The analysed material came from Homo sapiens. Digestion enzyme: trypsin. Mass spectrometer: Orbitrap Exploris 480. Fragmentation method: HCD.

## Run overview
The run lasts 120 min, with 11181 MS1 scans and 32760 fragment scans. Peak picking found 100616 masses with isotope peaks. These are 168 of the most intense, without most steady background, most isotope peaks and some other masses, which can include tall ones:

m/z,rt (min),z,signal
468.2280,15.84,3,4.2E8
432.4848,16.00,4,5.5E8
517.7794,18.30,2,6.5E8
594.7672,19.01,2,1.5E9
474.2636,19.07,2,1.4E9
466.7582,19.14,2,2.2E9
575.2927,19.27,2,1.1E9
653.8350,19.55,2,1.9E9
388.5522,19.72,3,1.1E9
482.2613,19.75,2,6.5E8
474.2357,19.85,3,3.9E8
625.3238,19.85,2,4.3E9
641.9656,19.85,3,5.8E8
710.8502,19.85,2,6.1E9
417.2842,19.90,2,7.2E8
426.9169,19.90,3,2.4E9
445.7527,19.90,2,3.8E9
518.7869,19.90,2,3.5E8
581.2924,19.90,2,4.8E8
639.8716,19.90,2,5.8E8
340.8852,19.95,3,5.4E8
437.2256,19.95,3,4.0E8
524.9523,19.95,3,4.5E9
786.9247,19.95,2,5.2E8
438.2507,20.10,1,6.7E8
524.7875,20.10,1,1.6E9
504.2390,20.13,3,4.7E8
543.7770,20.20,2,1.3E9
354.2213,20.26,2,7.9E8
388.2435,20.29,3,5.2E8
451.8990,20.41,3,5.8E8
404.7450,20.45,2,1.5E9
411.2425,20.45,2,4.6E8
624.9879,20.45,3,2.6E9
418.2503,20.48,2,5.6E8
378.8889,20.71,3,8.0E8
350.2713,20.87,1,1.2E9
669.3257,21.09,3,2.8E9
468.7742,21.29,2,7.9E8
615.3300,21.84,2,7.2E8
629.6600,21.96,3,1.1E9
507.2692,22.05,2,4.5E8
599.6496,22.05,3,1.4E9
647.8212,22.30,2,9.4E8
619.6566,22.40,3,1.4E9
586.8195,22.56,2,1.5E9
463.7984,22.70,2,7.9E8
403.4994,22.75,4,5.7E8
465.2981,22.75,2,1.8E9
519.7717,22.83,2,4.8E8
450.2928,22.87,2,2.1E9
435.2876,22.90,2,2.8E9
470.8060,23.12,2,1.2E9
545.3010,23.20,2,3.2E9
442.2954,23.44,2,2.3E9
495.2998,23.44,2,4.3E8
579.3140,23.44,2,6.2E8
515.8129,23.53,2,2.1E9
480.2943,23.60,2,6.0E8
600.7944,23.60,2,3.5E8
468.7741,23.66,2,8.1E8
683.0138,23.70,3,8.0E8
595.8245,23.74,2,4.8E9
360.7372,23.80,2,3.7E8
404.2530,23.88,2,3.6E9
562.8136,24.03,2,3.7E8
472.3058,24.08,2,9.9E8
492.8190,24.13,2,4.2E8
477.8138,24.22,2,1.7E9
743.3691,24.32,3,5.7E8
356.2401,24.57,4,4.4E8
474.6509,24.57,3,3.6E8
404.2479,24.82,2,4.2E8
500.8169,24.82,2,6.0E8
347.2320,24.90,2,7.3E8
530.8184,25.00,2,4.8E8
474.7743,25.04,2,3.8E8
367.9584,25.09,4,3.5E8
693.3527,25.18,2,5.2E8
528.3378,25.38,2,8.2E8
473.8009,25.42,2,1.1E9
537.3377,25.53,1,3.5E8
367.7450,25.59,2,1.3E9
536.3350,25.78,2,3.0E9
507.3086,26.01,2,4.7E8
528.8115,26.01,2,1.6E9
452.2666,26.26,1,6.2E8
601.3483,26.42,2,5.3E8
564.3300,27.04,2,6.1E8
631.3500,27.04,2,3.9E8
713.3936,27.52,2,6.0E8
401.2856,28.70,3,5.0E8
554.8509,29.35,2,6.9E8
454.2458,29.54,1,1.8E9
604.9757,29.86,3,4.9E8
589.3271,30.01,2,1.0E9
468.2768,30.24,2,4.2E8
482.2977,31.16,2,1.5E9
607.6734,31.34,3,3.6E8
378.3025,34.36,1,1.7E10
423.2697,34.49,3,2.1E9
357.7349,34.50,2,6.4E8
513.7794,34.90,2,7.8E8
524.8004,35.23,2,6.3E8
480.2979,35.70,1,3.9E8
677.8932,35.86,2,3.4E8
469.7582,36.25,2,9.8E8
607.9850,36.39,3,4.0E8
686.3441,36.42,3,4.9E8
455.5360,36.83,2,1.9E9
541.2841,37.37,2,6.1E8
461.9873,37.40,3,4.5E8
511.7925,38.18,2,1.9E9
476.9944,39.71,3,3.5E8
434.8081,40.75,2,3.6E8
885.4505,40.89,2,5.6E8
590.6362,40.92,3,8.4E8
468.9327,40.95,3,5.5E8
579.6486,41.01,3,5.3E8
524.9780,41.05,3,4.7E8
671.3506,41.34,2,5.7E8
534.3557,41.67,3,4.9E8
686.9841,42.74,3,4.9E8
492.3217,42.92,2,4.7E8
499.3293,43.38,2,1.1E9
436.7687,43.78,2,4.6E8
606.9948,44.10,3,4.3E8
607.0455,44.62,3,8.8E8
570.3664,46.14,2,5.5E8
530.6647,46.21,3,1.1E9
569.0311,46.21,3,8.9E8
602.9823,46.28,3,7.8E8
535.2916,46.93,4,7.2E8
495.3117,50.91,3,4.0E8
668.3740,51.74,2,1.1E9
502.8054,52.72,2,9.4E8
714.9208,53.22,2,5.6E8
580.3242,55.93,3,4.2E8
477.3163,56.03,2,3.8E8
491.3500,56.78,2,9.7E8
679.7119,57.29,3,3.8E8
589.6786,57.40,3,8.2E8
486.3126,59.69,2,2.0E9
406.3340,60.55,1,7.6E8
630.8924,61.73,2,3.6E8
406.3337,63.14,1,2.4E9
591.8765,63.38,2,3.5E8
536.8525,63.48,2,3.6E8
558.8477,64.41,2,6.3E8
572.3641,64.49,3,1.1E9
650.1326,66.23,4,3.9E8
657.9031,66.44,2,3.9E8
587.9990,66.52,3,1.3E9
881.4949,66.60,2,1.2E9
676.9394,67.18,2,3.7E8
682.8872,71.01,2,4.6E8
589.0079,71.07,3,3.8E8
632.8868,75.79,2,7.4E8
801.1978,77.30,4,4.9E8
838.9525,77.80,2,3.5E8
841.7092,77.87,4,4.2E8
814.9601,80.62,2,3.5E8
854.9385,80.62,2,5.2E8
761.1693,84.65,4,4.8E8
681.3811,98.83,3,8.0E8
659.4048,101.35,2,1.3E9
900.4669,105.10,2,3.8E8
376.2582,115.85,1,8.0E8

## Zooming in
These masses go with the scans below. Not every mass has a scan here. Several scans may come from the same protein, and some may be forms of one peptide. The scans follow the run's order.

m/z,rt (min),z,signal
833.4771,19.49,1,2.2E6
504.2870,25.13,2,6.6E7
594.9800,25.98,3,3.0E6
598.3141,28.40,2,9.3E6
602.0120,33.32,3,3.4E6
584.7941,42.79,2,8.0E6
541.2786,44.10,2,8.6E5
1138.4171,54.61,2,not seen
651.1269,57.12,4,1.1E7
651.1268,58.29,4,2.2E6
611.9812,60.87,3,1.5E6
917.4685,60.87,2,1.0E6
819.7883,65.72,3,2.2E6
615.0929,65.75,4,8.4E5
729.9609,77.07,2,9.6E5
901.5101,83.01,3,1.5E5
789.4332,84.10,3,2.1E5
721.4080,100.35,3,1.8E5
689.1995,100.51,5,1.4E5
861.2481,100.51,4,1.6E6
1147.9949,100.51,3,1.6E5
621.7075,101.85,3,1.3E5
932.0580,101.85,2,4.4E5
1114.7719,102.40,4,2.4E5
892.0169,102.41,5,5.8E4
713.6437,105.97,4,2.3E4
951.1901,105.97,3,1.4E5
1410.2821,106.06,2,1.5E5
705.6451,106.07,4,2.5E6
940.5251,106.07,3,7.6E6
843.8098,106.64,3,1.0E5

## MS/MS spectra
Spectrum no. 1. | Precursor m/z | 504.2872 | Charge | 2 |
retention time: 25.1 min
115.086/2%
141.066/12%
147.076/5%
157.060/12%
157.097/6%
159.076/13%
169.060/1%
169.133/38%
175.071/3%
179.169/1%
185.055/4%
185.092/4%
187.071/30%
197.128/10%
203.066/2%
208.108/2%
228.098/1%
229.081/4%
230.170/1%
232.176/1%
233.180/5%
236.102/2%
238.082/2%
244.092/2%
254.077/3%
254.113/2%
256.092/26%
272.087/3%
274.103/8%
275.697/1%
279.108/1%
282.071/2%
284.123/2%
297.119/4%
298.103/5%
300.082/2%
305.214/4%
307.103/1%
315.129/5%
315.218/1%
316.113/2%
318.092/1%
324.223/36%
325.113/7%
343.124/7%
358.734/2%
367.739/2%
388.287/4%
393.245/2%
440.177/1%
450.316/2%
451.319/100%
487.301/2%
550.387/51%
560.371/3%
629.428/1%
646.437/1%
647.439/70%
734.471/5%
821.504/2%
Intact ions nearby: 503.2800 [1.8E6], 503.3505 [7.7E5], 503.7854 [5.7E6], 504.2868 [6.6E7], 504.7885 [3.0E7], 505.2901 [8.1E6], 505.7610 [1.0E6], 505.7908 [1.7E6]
Proposed peptide: ADSSPVK(+304.21) (firm)
From: Immunoglobulin lambda constant 2 (IGLC2, P0DOY2) (or a close relative)
Assignments: 147.076 (internal-SS-CO), 157.060 (internal-SS-H2O), 157.097 (internal-SP-CO), 159.076 (a_2), 169.060 (b_2-H2O), 169.133 (internal-PV-CO), 175.071 (internal-SS), 185.055 (internal-DS-H2O), 185.092 (internal-SP), 187.071 (b_2), 197.128 (internal-PV), 203.066 (internal-DS), 256.092 (b_3-H2O), 274.103 (b_3), 305.214 (tag ion), 343.124 (b_4-H2O), 358.734 (y_4-H2O^2), 367.739 (y_4^2), 440.177 (b_5-H2O), 451.319 (y_1), 550.387 (y_2), 629.428 (y_3-H2O), 647.439 (y_3), 734.471 (y_4), 821.504 (y_5)

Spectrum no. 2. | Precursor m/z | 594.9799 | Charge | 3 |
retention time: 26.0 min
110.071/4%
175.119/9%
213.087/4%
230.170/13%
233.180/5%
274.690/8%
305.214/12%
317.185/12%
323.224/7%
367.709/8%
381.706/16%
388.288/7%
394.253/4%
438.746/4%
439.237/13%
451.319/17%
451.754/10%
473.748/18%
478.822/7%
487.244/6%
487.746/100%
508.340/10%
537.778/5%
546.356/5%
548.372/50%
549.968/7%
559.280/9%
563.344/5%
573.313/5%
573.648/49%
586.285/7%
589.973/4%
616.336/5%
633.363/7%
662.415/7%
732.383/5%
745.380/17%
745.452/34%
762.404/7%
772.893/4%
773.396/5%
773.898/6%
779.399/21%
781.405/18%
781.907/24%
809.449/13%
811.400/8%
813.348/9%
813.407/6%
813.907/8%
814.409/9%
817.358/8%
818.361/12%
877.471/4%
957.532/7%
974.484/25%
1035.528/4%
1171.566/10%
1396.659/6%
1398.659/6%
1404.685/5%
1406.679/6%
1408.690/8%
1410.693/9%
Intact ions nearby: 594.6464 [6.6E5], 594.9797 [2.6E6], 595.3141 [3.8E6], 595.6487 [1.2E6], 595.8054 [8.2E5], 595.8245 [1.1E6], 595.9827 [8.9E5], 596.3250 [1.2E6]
Proposed peptide: (+304.21)-GRDEPN(+0.98)M(+15.99)NPK(+304.21) (firm)
From: Myoferlin (MYOF, Q9NZM1) (or a close relative)
Assignments: 274.690 (y_2^2), 305.214 (tag ion), 317.185 (b_3^2), 381.706 (b_4^2), 451.319 (y_1), 487.746 (b_6^2), 548.372 (y_2), 573.648 (parent-CH4SO^3), 616.336 (b_3-NH3), 633.363 (b_3), 662.415 (y_3), 745.380 (b_4-NH3), 745.452 (y_4-CH4SO), 762.404 (b_4), 809.449 (y_4), 957.532 (y_6-CH4SO), 974.484 (b_6), 1171.566 (b_8-CH4SO), 1404.685 (y_9-NH3)

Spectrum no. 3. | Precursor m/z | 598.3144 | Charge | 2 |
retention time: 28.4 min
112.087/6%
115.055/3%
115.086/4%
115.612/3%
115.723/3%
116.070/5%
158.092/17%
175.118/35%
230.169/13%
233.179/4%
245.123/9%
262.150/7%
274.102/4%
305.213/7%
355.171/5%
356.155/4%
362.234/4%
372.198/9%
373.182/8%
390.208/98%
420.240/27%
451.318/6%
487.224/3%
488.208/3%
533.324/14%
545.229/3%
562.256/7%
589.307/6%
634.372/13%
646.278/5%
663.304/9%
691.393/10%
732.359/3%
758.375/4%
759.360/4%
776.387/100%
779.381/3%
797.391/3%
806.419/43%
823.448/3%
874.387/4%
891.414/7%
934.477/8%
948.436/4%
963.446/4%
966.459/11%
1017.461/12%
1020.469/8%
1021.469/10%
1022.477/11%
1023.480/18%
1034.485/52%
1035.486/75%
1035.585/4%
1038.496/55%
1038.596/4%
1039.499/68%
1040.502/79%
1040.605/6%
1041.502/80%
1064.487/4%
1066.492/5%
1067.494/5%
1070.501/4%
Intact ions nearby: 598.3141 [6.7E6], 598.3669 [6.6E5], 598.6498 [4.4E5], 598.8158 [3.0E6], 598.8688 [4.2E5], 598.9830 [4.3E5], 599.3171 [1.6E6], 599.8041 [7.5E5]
Proposed peptide: (+304.21)-DLTGDQSR (firm)
From: Myoferlin (MYOF, Q9NZM1)
Assignments: 112.087 (R-NH3 immonium), 158.092 (y_1-NH3), 175.118 (y_1), 245.123 (y_2-NH3), 262.150 (y_2), 274.102 (internal-TGD), 305.213 (tag ion), 372.198 (y_3-H2O), 373.182 (y_3-NH3), 390.208 (y_3), 420.240 (b_1), 487.224 (y_4-H2O), 488.208 (y_4-NH3), 533.324 (b_2), 545.229 (y_5-NH3), 562.256 (y_5), 589.307 (parent-H2O^2), 634.372 (b_3), 646.278 (y_6-NH3), 663.304 (y_6), 691.393 (b_4), 758.375 (y_7-H2O), 759.360 (y_7-NH3), 776.387 (y_7), 806.419 (b_5), 934.477 (b_6)

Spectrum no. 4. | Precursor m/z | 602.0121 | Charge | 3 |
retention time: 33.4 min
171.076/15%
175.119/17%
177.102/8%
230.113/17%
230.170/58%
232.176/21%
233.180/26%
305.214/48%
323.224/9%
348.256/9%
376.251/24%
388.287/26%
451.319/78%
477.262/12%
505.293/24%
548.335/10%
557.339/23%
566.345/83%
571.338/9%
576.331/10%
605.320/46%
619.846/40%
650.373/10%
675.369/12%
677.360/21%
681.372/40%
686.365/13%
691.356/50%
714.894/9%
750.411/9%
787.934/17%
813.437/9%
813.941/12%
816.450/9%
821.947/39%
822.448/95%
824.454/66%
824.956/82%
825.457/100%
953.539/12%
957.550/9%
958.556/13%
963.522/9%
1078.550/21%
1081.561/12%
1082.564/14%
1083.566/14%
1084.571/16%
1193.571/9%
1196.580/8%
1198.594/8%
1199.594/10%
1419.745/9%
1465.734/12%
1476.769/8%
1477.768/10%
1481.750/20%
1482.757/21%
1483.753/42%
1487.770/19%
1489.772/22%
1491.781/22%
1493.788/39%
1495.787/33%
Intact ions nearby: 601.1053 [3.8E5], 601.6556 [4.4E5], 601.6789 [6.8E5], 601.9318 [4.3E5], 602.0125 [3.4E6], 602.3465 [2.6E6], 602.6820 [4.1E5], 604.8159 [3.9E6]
Proposed peptide: (+304.21)-AEADK(+304.21)N(+0.98)DK(+304.21) (firm)
From: Heat shock protein HSP 90-beta (HSP90AB1, P08238) (or a close relative)
Assignments: 305.214 (tag ion), 348.256 (a_1), 376.251 (b_1), 451.319 (y_1), 505.293 (b_2), 548.335 (a_3), 557.339 (y_4^2), 566.345 (y_2), 576.331 (b_3), 619.846 (b_6^2), 650.373 (y_6^2), 677.360 (b_7^2), 681.372 (y_3), 691.356 (b_4), 714.894 (y_7^2)

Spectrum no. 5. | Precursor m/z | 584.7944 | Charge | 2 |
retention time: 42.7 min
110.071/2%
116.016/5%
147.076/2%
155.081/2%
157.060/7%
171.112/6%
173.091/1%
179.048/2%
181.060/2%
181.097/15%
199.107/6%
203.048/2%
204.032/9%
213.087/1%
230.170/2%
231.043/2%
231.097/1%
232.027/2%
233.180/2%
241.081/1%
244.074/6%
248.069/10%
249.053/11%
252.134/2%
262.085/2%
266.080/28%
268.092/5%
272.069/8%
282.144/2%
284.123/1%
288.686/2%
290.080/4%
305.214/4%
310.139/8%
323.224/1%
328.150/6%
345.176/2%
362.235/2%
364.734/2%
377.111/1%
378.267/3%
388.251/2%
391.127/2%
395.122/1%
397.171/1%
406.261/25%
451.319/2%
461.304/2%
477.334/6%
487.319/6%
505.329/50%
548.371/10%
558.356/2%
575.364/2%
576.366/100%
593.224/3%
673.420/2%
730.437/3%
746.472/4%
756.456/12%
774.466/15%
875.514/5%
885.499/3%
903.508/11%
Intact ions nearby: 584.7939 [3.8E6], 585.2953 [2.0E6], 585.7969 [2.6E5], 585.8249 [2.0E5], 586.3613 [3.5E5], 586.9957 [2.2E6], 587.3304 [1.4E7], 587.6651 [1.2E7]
Proposed peptide: (+304.21)-TVAPTEC(+57.02)S (firm)
From: Immunoglobulin lambda constant 2 (IGLC2, P0DOY2) (or a close relative)
Assignments: 171.112 (internal-VA), 181.097 (internal-PT-H2O), 199.107 (internal-PT), 213.087 (internal-TE-H2O), 231.097 (internal-TE), 248.069 (y_2-H2O), 262.085 (internal-EC(+57.02)-CO), 266.080 (y_2), 272.069 (internal-EC(+57.02)-H2O), 290.080 (internal-EC(+57.02)), 305.214 (tag ion), 310.139 (internal-PTE-H2O), 328.150 (internal-PTE), 377.111 (y_3-H2O), 378.267 (a_1), 391.127 (internal-TEC(+57.02)), 395.122 (y_3), 406.261 (b_1), 477.334 (a_2), 487.319 (b_2-H2O), 505.329 (b_2), 548.371 (a_3), 558.356 (b_3-H2O), 576.366 (b_3), 593.224 (y_5), 673.420 (b_4), 746.472 (a_5), 756.456 (b_5-H2O), 774.466 (b_5), 875.514 (a_6), 885.499 (b_6-H2O), 903.508 (b_6)

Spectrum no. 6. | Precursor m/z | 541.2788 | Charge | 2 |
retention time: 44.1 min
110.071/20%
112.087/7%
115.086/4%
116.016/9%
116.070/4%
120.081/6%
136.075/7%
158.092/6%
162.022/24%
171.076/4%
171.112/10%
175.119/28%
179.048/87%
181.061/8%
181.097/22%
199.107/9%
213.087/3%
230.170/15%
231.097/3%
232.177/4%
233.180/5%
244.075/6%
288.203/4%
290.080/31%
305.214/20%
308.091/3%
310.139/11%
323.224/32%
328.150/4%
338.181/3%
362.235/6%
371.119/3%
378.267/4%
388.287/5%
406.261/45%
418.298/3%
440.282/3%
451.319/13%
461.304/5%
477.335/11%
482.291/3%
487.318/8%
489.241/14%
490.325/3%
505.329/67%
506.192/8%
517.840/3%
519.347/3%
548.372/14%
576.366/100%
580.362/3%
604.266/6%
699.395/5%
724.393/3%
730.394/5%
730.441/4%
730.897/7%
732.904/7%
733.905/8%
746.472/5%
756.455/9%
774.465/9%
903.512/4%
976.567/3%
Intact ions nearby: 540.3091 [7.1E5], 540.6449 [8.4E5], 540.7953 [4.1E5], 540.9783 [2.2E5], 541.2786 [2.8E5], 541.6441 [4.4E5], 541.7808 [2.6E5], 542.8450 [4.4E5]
Relative to scan 5, the neutral mass is about 87.03 Da lighter. Shared peaks include that scan's b_1, b_2, b_3, b_5 and b_6. Moved by the same mass: that scan's y_2 to 179.048 (y_1 here), y_3 to 308.091 (y_2 here), y_5 to 506.192 (y_4 here).
Proposed peptide: (+304.21)-TVAPTEC(+57.02) (good)
From: Immunoglobulin lambda constant 2 (IGLC2, P0DOY2) (or a close relative)
Assignments: 171.112 (internal-VA), 179.048 (y_1), 181.097 (internal-PT-H2O), 199.107 (internal-PT), 213.087 (internal-TE-H2O), 231.097 (internal-TE), 290.080 (y_2-H2O), 305.214 (tag ion), 308.091 (y_2), 310.139 (internal-PTE-H2O), 328.150 (internal-PTE), 378.267 (a_1), 406.261 (b_1), 477.335 (a_2), 487.318 (b_2-H2O), 505.329 (b_2), 506.192 (y_4), 548.372 (a_3), 576.366 (b_3), 746.472 (a_5), 756.455 (b_5-H2O), 774.465 (b_5), 903.512 (b_6)

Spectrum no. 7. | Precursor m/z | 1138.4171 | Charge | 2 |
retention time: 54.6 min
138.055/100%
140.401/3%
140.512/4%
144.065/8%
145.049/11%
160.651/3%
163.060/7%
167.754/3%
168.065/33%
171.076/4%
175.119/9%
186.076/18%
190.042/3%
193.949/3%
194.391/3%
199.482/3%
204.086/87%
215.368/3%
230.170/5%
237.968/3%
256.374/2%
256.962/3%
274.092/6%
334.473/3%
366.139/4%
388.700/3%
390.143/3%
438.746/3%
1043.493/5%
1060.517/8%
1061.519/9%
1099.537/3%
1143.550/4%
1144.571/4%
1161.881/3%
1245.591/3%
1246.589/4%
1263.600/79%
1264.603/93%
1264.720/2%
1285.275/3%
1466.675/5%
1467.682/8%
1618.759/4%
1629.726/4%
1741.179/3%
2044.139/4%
Proposed peptide: not identified

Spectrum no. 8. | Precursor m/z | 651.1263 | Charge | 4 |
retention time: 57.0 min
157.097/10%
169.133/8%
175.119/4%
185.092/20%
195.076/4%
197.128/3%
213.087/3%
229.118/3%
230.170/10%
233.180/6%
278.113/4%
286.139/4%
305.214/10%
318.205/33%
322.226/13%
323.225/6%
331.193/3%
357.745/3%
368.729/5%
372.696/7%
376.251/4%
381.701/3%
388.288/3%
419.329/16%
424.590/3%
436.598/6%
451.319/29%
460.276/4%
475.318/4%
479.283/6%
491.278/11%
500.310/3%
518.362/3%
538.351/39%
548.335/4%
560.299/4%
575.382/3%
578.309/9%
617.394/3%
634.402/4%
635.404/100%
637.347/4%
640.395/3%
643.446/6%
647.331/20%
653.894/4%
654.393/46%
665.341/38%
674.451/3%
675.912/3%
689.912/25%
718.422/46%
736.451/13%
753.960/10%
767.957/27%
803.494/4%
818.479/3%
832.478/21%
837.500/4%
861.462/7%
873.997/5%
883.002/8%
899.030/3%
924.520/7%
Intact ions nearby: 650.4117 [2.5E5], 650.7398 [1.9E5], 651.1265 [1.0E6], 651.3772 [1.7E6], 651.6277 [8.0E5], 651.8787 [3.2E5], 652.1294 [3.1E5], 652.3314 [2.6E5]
Proposed peptide: no confident match

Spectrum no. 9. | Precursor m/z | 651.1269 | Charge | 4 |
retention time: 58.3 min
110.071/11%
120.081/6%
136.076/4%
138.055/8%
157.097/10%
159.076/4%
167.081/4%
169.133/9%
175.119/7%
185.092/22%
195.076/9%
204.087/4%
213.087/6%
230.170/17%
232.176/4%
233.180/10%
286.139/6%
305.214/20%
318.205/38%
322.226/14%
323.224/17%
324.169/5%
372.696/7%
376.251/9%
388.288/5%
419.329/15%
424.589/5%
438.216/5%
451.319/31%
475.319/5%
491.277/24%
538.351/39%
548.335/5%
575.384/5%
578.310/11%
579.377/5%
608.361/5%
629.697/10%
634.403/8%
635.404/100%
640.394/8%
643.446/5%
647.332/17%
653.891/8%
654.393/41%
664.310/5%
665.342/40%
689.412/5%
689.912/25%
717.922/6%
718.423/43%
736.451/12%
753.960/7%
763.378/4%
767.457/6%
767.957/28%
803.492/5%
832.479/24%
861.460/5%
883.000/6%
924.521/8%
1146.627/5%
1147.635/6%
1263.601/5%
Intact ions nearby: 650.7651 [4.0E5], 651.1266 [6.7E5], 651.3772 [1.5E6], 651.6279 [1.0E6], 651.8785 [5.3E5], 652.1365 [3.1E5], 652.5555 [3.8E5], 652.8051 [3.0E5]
Proposed peptide: unknown

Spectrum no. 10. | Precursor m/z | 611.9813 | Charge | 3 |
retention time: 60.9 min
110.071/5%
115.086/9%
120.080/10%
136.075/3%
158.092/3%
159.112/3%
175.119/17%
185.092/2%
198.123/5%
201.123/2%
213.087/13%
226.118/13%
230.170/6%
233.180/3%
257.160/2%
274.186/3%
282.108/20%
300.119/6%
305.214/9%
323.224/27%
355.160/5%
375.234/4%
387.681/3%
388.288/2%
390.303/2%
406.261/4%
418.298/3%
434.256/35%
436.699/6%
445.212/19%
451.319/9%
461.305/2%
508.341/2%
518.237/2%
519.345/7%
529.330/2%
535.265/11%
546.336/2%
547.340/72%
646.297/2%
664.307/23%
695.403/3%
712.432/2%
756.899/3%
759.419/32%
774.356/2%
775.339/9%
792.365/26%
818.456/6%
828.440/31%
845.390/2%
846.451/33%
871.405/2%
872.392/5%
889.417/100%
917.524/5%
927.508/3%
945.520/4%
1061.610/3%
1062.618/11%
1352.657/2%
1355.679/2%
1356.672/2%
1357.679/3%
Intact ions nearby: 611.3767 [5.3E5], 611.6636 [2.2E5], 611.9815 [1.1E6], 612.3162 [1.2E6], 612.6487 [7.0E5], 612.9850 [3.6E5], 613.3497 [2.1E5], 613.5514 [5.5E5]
Proposed peptide: (+304.21)-ELPDSVPQEC(+57.02)TVR (firm)
From: Myoferlin (MYOF, Q9NZM1)
Assignments: 158.092 (y_1-NH3), 175.119 (y_1), 185.092 (internal-PD-CO), 198.123 (internal-PQ-CO), 201.123 (internal-TV), 213.087 (internal-PD), 226.118 (internal-PQ), 257.160 (y_2-NH3), 274.186 (y_2), 282.108 (internal-PDS-H2O), 300.119 (internal-PDS), 305.214 (tag ion), 355.160 (internal-PQE), 375.234 (y_3), 387.681 (y_6-H2O^2), 406.261 (a_1), 434.256 (b_1), 436.699 (y_7-NH3^2), 445.212 (y_7^2), 518.237 (y_4-NH3), 519.345 (a_2), 529.330 (b_2-H2O), 535.265 (y_4), 547.340 (b_2), 646.297 (y_5-H2O), 664.307 (y_5), 759.419 (b_4), 774.356 (y_6-H2O), 775.339 (y_6-NH3), 792.365 (y_6), 818.456 (a_5), 828.440 (b_5-H2O), 846.451 (b_5), 871.405 (y_7-H2O), 872.392 (y_7-NH3), 889.417 (y_7), 917.524 (a_6), 927.508 (b_6-H2O), 945.520 (b_6)

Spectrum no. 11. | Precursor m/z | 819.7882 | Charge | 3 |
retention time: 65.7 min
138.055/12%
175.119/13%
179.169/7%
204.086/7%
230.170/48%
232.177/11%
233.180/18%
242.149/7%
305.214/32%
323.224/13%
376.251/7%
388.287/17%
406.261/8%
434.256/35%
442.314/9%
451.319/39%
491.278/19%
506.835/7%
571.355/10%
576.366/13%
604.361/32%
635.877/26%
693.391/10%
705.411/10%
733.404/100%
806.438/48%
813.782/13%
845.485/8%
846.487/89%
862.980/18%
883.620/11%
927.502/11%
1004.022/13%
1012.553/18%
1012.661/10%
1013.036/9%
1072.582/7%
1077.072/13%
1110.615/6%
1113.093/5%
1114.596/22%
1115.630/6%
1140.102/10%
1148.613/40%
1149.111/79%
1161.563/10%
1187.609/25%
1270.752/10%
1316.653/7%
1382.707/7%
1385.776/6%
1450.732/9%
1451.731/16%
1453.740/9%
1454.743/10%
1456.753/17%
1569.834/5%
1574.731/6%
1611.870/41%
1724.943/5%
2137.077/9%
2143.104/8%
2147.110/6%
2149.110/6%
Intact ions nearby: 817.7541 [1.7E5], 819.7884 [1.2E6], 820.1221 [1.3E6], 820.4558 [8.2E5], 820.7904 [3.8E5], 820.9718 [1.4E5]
Proposed peptide: (+304.21)-EGLELPEDEEEK(+304.21)K(+304.21) (firm)
From: Heat shock protein HSP 90-beta (HSP90AB1, P08238) (or a close relative)
Assignments: 305.214 (tag ion), 406.261 (a_1), 434.256 (b_1), 442.314 (y_2^2), 451.319 (y_1), 491.278 (b_2), 506.835 (y_3^2), 571.355 (y_4^2), 576.366 (a_3), 604.361 (b_3), 635.877 (y_5^2), 693.391 (y_6^2), 705.411 (a_4), 733.404 (b_4), 806.438 (y_8^2), 813.782 (parent-H2O^3), 846.487 (b_5), 862.980 (y_9^2), 883.620 (y_2), 927.502 (y_10^2), 1004.022 (b_12^2), 1012.553 (y_12^2), 1012.661 (y_3), 1072.582 (b_7), 1187.609 (b_8), 1270.752 (y_5), 1316.653 (b_9), 1385.776 (y_6), 1574.731 (b_11), 1611.870 (y_8), 1724.943 (y_9)

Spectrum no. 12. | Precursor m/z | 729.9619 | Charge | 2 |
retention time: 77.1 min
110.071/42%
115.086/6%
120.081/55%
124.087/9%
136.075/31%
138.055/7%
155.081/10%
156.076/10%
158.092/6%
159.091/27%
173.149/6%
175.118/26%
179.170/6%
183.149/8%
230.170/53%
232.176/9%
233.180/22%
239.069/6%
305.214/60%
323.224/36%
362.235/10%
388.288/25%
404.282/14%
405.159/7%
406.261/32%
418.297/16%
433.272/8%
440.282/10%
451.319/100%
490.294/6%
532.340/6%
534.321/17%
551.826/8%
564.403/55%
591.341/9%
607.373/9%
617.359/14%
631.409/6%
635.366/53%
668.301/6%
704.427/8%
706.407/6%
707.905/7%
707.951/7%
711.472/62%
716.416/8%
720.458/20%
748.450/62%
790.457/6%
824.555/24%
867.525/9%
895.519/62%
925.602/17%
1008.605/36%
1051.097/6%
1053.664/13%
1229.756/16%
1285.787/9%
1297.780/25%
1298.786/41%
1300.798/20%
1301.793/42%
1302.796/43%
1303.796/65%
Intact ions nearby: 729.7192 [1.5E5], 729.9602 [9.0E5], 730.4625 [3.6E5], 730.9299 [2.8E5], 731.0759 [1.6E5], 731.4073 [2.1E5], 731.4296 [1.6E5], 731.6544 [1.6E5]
Proposed peptide: (+304.21)-TQTIFLK(+304.21) (firm)
From: Myoferlin (MYOF, Q9NZM1)
Assignments: 120.081 (F immonium), 305.214 (tag ion), 406.261 (b_1), 451.319 (y_1), 534.321 (b_2), 564.403 (y_2), 607.373 (a_3), 617.359 (b_3-H2O), 635.366 (b_3), 711.472 (y_3), 720.458 (a_4), 748.450 (b_4), 824.555 (y_4), 867.525 (a_5), 895.519 (b_5), 925.602 (y_5), 1008.605 (b_6), 1053.664 (y_6)

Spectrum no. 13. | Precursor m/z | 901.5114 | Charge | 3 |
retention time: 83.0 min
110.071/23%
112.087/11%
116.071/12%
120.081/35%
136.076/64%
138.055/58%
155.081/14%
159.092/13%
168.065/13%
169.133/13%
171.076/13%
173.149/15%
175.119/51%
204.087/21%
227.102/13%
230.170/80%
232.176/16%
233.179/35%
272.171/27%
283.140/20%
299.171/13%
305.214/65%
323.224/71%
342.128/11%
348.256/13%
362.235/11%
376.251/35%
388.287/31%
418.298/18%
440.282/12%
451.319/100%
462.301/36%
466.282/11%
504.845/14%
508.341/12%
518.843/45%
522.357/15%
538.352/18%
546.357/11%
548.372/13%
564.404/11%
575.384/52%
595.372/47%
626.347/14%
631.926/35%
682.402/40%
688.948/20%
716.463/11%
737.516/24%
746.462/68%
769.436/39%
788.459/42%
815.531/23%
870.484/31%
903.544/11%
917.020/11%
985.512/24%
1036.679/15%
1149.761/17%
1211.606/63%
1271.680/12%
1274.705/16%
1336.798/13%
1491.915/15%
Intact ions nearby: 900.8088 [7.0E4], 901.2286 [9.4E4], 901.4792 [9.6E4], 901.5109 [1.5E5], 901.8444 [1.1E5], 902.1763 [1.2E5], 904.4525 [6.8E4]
Proposed peptide: (+304.21)-K(+304.21)WLLLNDPEDTSSGSK(+304.21) (firm)
From: Myoferlin (MYOF, Q9NZM1)
Assignments: 159.092 (W immonium), 227.102 (internal-PE), 305.214 (tag ion), 342.128 (internal-DPE), 451.319 (y_1), 462.301 (b_2^2), 518.843 (b_3^2), 538.352 (y_2), 575.384 (b_4^2), 595.372 (y_3), 631.926 (b_5^2), 682.402 (y_4), 688.948 (b_6^2), 737.516 (b_1), 746.462 (b_7^2), 769.436 (y_5), 870.484 (y_6), 917.020 (b_10^2), 985.512 (y_7), 1036.679 (b_3), 1149.761 (b_4), 1211.606 (y_9), 1491.915 (b_7)

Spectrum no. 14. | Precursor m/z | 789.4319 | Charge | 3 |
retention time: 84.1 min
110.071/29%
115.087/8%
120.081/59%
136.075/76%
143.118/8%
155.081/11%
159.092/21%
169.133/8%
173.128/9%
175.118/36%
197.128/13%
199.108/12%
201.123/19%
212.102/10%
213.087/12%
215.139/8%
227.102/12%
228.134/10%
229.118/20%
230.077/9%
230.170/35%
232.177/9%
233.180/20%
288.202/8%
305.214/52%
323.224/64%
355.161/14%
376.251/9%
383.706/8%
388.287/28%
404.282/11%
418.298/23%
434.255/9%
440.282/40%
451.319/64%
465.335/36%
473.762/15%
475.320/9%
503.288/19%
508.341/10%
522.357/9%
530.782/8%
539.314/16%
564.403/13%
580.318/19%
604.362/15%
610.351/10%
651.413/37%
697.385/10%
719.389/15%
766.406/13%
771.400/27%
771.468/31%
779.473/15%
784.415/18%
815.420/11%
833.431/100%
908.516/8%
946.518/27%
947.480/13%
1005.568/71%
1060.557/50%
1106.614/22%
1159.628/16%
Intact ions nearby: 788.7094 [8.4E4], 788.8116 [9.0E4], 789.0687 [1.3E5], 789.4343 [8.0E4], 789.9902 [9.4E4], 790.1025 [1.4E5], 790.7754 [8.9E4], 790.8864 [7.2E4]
Proposed peptide: no confident match

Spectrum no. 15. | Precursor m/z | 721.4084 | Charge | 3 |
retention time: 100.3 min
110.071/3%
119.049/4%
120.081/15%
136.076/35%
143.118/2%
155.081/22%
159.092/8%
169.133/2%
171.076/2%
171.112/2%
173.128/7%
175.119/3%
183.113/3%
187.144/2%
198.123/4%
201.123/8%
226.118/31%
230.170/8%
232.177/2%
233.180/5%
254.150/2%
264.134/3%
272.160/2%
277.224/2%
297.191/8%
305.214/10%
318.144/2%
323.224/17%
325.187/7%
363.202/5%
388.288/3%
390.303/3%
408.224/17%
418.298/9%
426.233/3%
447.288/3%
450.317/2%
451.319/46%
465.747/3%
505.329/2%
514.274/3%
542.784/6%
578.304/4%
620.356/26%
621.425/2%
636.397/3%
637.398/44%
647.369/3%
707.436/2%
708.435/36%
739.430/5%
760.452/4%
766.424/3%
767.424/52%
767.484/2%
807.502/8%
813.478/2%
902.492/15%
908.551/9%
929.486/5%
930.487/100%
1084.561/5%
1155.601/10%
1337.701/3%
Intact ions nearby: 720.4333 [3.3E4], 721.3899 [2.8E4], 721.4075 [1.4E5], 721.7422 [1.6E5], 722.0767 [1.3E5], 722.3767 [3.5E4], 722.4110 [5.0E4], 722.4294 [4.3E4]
Proposed peptide: (+304.21)-ISDFYPGAVTVAWK(+304.21) (firm)
From: Immunoglobulin lambda constant 2 (IGLC2, P0DOY2) (or a close relative)
Assignments: 120.081 (F immonium), 136.076 (Y immonium), 143.118 (internal-AV-CO), 155.081 (internal-PG), 159.092 (W immonium), 171.112 (internal-AV), 173.128 (internal-VT-CO), 183.113 (internal-VT-H2O), 201.123 (internal-VT), 226.118 (internal-PGA), 254.150 (internal-AVT-H2O), 272.160 (internal-AVT), 305.214 (tag ion), 318.144 (internal-YPG), 325.187 (internal-PGAV), 390.303 (a_1), 418.298 (b_1), 426.233 (internal-PGAVT), 451.319 (y_1), 505.329 (b_2), 620.356 (b_3), 637.398 (y_2), 708.435 (y_3), 739.430 (a_4), 767.424 (b_4), 807.502 (y_4), 902.492 (a_5), 908.551 (y_5), 930.487 (b_5), 1084.561 (b_7), 1155.601 (b_8), 1337.701 (b_10-H2O)

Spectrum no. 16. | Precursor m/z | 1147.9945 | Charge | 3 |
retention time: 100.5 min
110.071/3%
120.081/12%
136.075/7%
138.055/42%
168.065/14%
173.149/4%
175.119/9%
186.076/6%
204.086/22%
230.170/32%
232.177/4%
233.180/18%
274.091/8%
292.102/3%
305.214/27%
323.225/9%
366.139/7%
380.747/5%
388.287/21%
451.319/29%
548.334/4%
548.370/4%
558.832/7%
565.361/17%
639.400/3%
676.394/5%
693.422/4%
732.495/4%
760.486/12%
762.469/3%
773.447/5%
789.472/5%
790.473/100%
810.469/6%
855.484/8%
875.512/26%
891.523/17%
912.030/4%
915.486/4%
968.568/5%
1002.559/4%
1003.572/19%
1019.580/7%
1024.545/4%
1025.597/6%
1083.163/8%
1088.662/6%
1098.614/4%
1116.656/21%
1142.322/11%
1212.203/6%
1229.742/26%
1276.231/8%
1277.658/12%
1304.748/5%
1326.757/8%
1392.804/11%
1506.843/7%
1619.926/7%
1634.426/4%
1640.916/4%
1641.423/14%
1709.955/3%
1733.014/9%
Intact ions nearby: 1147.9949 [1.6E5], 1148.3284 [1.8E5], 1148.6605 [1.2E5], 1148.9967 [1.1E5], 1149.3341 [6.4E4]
Proposed peptide: (+42.01)-ATLK(+304.21)DQLIYNLLK(+304.21)EEQTPQNK(+304.21) (firm)
From: L-lactate dehydrogenase A chain (LDHA, P00338)
Assignments: 136.075 (Y immonium), 305.214 (tag ion), 380.747 (b_4^2), 451.319 (y_1), 548.334 (y_2-NH3), 558.832 (b_7^2), 565.361 (y_2), 676.394 (y_3-NH3), 693.422 (y_3), 732.495 (a_4), 760.486 (b_4), 762.469 (internal-TLK(+304.21)D), 773.447 (y_4-NH3), 790.473 (y_4), 810.469 (b_11^2), 855.484 (y_9^2), 875.512 (b_5), 891.523 (y_5), 912.030 (y_10^2), 968.568 (y_11^2), 1002.559 (y_6-NH3), 1003.572 (b_6), 1019.580 (y_6), 1025.597 (y_12^2), 1083.163 (b_13^2), 1088.662 (a_7), 1098.614 (y_13-NH3^2), 1116.656 (b_7), 1142.322 (parent-NH3^3), 1212.203 (b_15^2), 1229.742 (b_8), 1276.231 (b_16^2), 1277.658 (y_8), 1326.757 (b_17^2), 1392.804 (b_9), 1506.843 (b_10), 1619.926 (b_11), 1709.955 (y_9), 1733.014 (b_12)

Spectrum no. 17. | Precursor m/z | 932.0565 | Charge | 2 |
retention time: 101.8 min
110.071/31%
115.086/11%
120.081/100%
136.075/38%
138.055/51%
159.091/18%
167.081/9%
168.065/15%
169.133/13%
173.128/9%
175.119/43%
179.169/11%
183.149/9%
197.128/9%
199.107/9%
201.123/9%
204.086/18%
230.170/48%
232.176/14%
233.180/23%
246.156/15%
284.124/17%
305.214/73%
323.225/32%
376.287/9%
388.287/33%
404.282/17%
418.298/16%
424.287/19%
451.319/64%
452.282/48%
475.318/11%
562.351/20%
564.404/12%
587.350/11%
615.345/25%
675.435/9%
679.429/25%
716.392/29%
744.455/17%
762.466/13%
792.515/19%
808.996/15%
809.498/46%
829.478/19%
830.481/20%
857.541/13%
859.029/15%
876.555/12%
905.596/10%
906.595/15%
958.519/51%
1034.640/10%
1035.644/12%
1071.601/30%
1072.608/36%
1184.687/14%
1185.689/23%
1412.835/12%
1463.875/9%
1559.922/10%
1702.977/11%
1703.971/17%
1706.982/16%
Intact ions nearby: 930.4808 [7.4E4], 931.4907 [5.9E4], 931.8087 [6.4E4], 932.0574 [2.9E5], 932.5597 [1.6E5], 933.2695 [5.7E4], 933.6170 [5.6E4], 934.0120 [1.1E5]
Proposed peptide: (+304.21)-FYTIEILK(+304.21)VE (firm)
From: Prolactin-inducible protein (PIP, P12273)
Assignments: 120.081 (F immonium), 136.075 (Y immonium), 305.214 (tag ion), 424.287 (a_1), 452.282 (b_1), 587.350 (a_2), 615.345 (b_2), 679.429 (y_3), 716.392 (b_3), 792.515 (y_4), 808.996 (b_8^2), 829.478 (b_4), 905.596 (y_5), 958.519 (b_5), 1034.640 (y_6), 1035.644 (y_6+i), 1071.601 (b_6), 1072.608 (b_6+i), 1184.687 (b_7)

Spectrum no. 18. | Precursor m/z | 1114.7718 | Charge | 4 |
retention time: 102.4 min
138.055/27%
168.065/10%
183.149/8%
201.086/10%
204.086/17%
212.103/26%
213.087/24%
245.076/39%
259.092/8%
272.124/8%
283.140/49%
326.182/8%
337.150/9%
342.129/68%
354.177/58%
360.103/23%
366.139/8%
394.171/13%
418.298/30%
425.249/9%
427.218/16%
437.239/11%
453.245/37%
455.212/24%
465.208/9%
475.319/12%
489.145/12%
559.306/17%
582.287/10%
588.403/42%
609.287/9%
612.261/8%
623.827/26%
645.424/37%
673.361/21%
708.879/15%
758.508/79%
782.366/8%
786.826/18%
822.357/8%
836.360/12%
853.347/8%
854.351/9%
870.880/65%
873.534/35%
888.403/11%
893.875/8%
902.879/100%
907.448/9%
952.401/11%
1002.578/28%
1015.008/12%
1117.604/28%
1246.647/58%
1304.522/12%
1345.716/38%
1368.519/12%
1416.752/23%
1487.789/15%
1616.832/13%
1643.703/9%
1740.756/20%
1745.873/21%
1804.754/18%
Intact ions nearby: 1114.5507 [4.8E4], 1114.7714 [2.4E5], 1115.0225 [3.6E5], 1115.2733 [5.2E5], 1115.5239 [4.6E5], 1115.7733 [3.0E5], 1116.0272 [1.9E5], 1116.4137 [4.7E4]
Proposed peptide: (+304.21)-LGLGIDEDEVAAEEPNAAVPDEIPPLEGDEDASRM(+15.99)EEVD (good)
From: Heat shock protein HSP 90-beta (HSP90AB1, P08238)
Assignments: 201.086 (internal-AE), 212.103 (internal-PN), 213.087 (internal-PD), 245.076 (internal-DE), 259.092 (internal-EE), 272.124 (internal-AAE), 283.140 (internal-PNA), 342.129 (internal-PDE), 354.177 (internal-PNAA), 360.103 (internal-DED), 418.298 (b_1), 437.239 (internal-EIPP), 453.245 (internal-PNAAV), 455.212 (internal-PDEI), 475.319 (b_2), 489.145 (internal-DEDE), 588.403 (b_3), 609.287 (internal-PPLEGD), 645.424 (b_4), 758.508 (b_5), 822.357 (y_15-CH4SO^2), 854.351 (y_15^2), 870.880 (y_16-CH4SO^2), 873.534 (b_6), 888.403 (y_8-CH4SO), 893.875 (y_16-H2O^2), 902.879 (y_16^2), 952.401 (y_8), 1002.578 (b_7), 1117.604 (b_8), 1246.647 (b_9), 1304.522 (y_12-CH4SO), 1345.716 (b_10), 1368.519 (y_12), 1416.752 (b_11), 1487.789 (b_12), 1616.832 (b_13), 1643.703 (y_15-CH4SO), 1740.756 (y_16-CH4SO), 1745.873 (b_14), 1804.754 (y_16)

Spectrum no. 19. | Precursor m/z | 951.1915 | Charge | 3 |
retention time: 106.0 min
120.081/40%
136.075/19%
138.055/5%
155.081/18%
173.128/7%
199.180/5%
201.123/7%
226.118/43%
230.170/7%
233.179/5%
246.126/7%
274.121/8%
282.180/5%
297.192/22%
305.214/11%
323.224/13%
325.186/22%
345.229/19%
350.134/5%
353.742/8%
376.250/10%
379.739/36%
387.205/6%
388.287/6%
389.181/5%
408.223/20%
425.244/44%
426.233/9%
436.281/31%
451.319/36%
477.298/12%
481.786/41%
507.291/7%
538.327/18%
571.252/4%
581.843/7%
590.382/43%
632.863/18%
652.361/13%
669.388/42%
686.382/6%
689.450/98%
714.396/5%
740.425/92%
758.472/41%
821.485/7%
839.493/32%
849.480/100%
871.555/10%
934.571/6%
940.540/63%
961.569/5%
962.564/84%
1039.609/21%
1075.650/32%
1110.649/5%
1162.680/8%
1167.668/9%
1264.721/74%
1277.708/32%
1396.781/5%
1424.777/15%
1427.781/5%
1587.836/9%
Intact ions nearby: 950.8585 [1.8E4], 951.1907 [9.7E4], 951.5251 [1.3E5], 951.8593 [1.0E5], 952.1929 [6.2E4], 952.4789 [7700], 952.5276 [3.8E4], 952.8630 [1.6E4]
Proposed peptide: (+304.21)-ATLVC(+57.02)LISDFYPGAVTVAW(+31.99)K(+304.21) (good)
From: Immunoglobulin lambda constant 2 (IGLC2, P0DOY2) (or a close relative)
Assignments: 120.081 (F immonium), 136.075 (Y immonium), 155.081 (internal-PG), 173.128 (internal-IS-CO), 201.123 (internal-IS), 226.118 (internal-PGA), 246.126 (internal-C(+57.02)L-CO), 274.121 (internal-C(+57.02)L), 305.214 (tag ion), 325.186 (internal-PGAV), 350.134 (internal-SDF), 376.250 (b_1), 387.205 (internal-C(+57.02)LI), 389.181 (internal-VAW(+31.99)), 426.233 (internal-PGAVT), 451.319 (y_1), 477.298 (b_2), 590.382 (b_3), 632.863 (y_9^2), 652.361 (y_2-NH3), 669.388 (y_2), 689.450 (b_4), 714.396 (y_10^2), 740.425 (y_3), 821.485 (y_4-H2O), 839.493 (y_4), 849.480 (b_5), 934.571 (a_6), 940.540 (y_5), 962.564 (b_6), 1039.609 (y_6), 1075.650 (b_7), 1110.649 (y_7), 1162.680 (b_8), 1167.668 (y_8), 1264.721 (y_9), 1277.708 (b_9), 1396.781 (a_10), 1424.777 (b_10), 1427.781 (y_10), 1587.836 (b_11)

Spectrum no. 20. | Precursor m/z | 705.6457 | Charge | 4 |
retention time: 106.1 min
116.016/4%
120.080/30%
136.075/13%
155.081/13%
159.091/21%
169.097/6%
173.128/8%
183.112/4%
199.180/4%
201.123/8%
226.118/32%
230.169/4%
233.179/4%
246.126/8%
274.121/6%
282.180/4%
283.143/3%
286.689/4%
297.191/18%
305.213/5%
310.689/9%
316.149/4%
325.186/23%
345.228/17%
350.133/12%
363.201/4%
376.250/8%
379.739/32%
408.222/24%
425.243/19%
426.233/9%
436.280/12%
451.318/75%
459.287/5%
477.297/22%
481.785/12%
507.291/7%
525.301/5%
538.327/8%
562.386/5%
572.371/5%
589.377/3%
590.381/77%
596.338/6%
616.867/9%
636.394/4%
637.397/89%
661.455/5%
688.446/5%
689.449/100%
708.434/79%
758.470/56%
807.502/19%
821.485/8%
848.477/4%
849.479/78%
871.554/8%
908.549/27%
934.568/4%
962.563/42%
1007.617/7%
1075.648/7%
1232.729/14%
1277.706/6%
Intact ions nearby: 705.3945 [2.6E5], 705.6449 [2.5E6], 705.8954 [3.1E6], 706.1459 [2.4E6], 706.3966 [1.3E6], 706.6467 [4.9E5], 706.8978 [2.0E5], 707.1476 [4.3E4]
Against scan 19, the neutral mass is about 32.00 Da lighter. Shared peaks include scan 19's b_2, b_3, b_4, b_5, b_6, b_7, b_9 and y_1. Shifted by that mass: scan 19's y_2 to 637.397, y_3 to 708.434, y_4 to 807.502, y_5 to 908.549, y_6 to 1007.617.
Proposed peptide: (+304.21)-ATLVC(+57.02)LISDFYPGAVTVAWK(+304.21) (firm)
From: Immunoglobulin lambda constant 2 (IGLC2, P0DOY2) (or a close relative)
Assignments: 120.080 (F immonium), 136.075 (Y immonium), 155.081 (internal-PG), 159.091 (W immonium), 173.128 (internal-IS-CO), 183.112 (internal-IS-H2O), 201.123 (internal-IS), 226.118 (internal-PGA), 246.126 (internal-C(+57.02)L-CO), 274.121 (internal-C(+57.02)L), 305.213 (tag ion), 310.689 (y_2-NH3^2), 316.149 (internal-ISD), 325.186 (internal-PGAV), 350.133 (internal-SDF), 376.250 (b_1), 426.233 (internal-PGAVT), 451.318 (y_1), 459.287 (b_2-H2O), 477.297 (b_2), 525.301 (internal-PGAVTV), 562.386 (a_3), 572.371 (b_3-H2O), 590.381 (b_3), 616.867 (y_9^2), 637.397 (y_2), 661.455 (a_4), 689.449 (b_4), 708.434 (y_3), 807.502 (y_4), 821.485 (a_5), 849.479 (b_5), 908.549 (y_5), 934.568 (a_6), 962.563 (b_6), 1007.617 (y_6), 1075.648 (b_7), 1232.729 (y_9), 1277.706 (b_9)

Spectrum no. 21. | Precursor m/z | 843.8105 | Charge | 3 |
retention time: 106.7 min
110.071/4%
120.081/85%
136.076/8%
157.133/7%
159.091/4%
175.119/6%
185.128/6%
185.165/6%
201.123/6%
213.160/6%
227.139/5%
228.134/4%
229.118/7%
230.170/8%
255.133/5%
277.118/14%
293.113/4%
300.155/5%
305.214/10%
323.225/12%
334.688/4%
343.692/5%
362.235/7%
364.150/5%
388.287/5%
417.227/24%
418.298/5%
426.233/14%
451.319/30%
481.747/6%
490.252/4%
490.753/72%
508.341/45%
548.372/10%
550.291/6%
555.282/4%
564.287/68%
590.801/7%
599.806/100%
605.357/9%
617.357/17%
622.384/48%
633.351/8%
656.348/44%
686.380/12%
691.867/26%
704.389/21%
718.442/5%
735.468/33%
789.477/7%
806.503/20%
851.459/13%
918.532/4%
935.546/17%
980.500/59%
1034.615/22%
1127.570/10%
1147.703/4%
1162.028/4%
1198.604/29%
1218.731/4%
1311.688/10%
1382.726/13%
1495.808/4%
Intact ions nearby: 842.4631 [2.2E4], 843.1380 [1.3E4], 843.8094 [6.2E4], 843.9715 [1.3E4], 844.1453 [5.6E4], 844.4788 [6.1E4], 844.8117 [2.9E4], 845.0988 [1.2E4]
Proposed peptide: (+304.21)-GPGTSFEFALAIVEALNGK(+304.21) (firm)
From: Parkinson disease protein 7 (PARK7, Q99497)
Assignments: 120.081 (F immonium), 157.133 (internal-AL-CO), 185.128 (internal-AL), 185.165 (internal-IV-CO), 201.123 (internal-VE-CO), 213.160 (internal-IV), 228.134 (internal-LN), 229.118 (internal-VE), 277.118 (internal-FE), 300.155 (internal-VEA), 305.214 (tag ion), 362.235 (b_1), 364.150 (internal-SFE), 451.319 (y_1), 508.341 (y_2), 605.357 (y_3-NH3), 617.357 (b_4), 622.384 (y_3), 686.380 (b_5-H2O), 704.389 (b_5), 718.442 (y_4-NH3), 735.468 (y_4), 789.477 (y_5-NH3), 806.503 (y_5), 851.459 (b_6), 935.546 (y_6), 980.500 (b_7), 1034.615 (y_7), 1127.570 (b_8), 1147.703 (y_8), 1198.604 (b_9), 1218.731 (y_9), 1311.688 (b_10), 1382.726 (b_11), 1495.808 (b_12)

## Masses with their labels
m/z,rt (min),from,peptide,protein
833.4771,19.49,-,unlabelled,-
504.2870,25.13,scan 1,ADSSPVK(+304.21),IGLC2 (or a close relative)
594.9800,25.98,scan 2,(+304.21)-GRDEPN(+0.98)M(+15.99)NPK(+304.21),MYOF (or a close relative)
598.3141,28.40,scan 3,(+304.21)-DLTGDQSR,MYOF
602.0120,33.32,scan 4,(+304.21)-AEADK(+304.21)N(+0.98)DK(+304.21),HSP90AB1 (or a close relative)
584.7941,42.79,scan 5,(+304.21)-TVAPTEC(+57.02)S,IGLC2 (or a close relative)
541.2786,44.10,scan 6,(+304.21)-TVAPTEC(+57.02),IGLC2 (or a close relative)
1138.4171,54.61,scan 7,unlabelled,-
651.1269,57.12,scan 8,unlabelled,-
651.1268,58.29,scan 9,unlabelled,-
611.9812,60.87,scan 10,(+304.21)-ELPDSVPQEC(+57.02)TVR,MYOF
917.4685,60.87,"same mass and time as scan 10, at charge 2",(+304.21)-ELPDSVPQEC(+57.02)TVR,MYOF
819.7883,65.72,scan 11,(+304.21)-EGLELPEDEEEK(+304.21)K(+304.21),HSP90AB1 (or a close relative)
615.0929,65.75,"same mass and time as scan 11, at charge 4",(+304.21)-EGLELPEDEEEK(+304.21)K(+304.21),HSP90AB1 (or a close relative)
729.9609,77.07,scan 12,(+304.21)-TQTIFLK(+304.21),MYOF
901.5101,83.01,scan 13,(+304.21)-K(+304.21)WLLLNDPEDTSSGSK(+304.21),MYOF
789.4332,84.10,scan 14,unlabelled,-
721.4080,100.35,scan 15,(+304.21)-ISDFYPGAVTVAWK(+304.21),IGLC2 (or a close relative)
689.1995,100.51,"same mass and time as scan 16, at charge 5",(+42.01)-ATLK(+304.21)DQLIYNLLK(+304.21)EEQTPQNK(+304.21),LDHA
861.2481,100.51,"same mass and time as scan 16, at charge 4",(+42.01)-ATLK(+304.21)DQLIYNLLK(+304.21)EEQTPQNK(+304.21),LDHA
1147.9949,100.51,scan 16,(+42.01)-ATLK(+304.21)DQLIYNLLK(+304.21)EEQTPQNK(+304.21),LDHA
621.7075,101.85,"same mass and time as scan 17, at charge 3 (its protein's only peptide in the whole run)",(+304.21)-FYTIEILK(+304.21)VE,PIP (rests on one peptide)
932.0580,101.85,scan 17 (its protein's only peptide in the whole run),(+304.21)-FYTIEILK(+304.21)VE,PIP (rests on one peptide)
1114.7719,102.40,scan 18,(+304.21)-LGLGIDEDEVAAEEPNAAVPDEIPPLEGDEDASRM(+15.99)EEVD,HSP90AB1
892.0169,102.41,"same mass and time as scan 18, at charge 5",(+304.21)-LGLGIDEDEVAAEEPNAAVPDEIPPLEGDEDASRM(+15.99)EEVD,HSP90AB1
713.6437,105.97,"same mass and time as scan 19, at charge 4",(+304.21)-ATLVC(+57.02)LISDFYPGAVTVAW(+31.99)K(+304.21),IGLC2 (or a close relative)
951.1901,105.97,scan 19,(+304.21)-ATLVC(+57.02)LISDFYPGAVTVAW(+31.99)K(+304.21),IGLC2 (or a close relative)
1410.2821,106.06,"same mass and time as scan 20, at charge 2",(+304.21)-ATLVC(+57.02)LISDFYPGAVTVAWK(+304.21),IGLC2 (or a close relative)
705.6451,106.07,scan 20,(+304.21)-ATLVC(+57.02)LISDFYPGAVTVAWK(+304.21),IGLC2 (or a close relative)
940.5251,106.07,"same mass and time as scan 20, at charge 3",(+304.21)-ATLVC(+57.02)LISDFYPGAVTVAWK(+304.21),IGLC2 (or a close relative)
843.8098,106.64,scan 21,(+304.21)-GPGTSFEFALAIVEALNGK(+304.21),PARK7

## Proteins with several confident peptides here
- Scans 1, 5, 6, 15, 19 and 20: 5 peptides of Immunoglobulin lambda constant 2 (IGLC2, P0DOY2). These scans cover residues 24-50 and 99-106 of its 106 residues. Each could also come from a close relative.
- Scans 2, 3, 10, 12 and 13: 5 peptides of Myoferlin (MYOF, Q9NZM1). These scans cover residues 90-97, 298-313, 813-819, 1544-1556 and 1986-1995 of its 2061 residues. 1 of the peptides could also come from a close relative.
- Scans 4, 11 and 18: 3 peptides of Heat shock protein HSP 90-beta (HSP90AB1, P08238). These scans cover residues 539-551, 642-649 and 686-724 of its 724 residues. 2 of the peptides could also come from a close relative.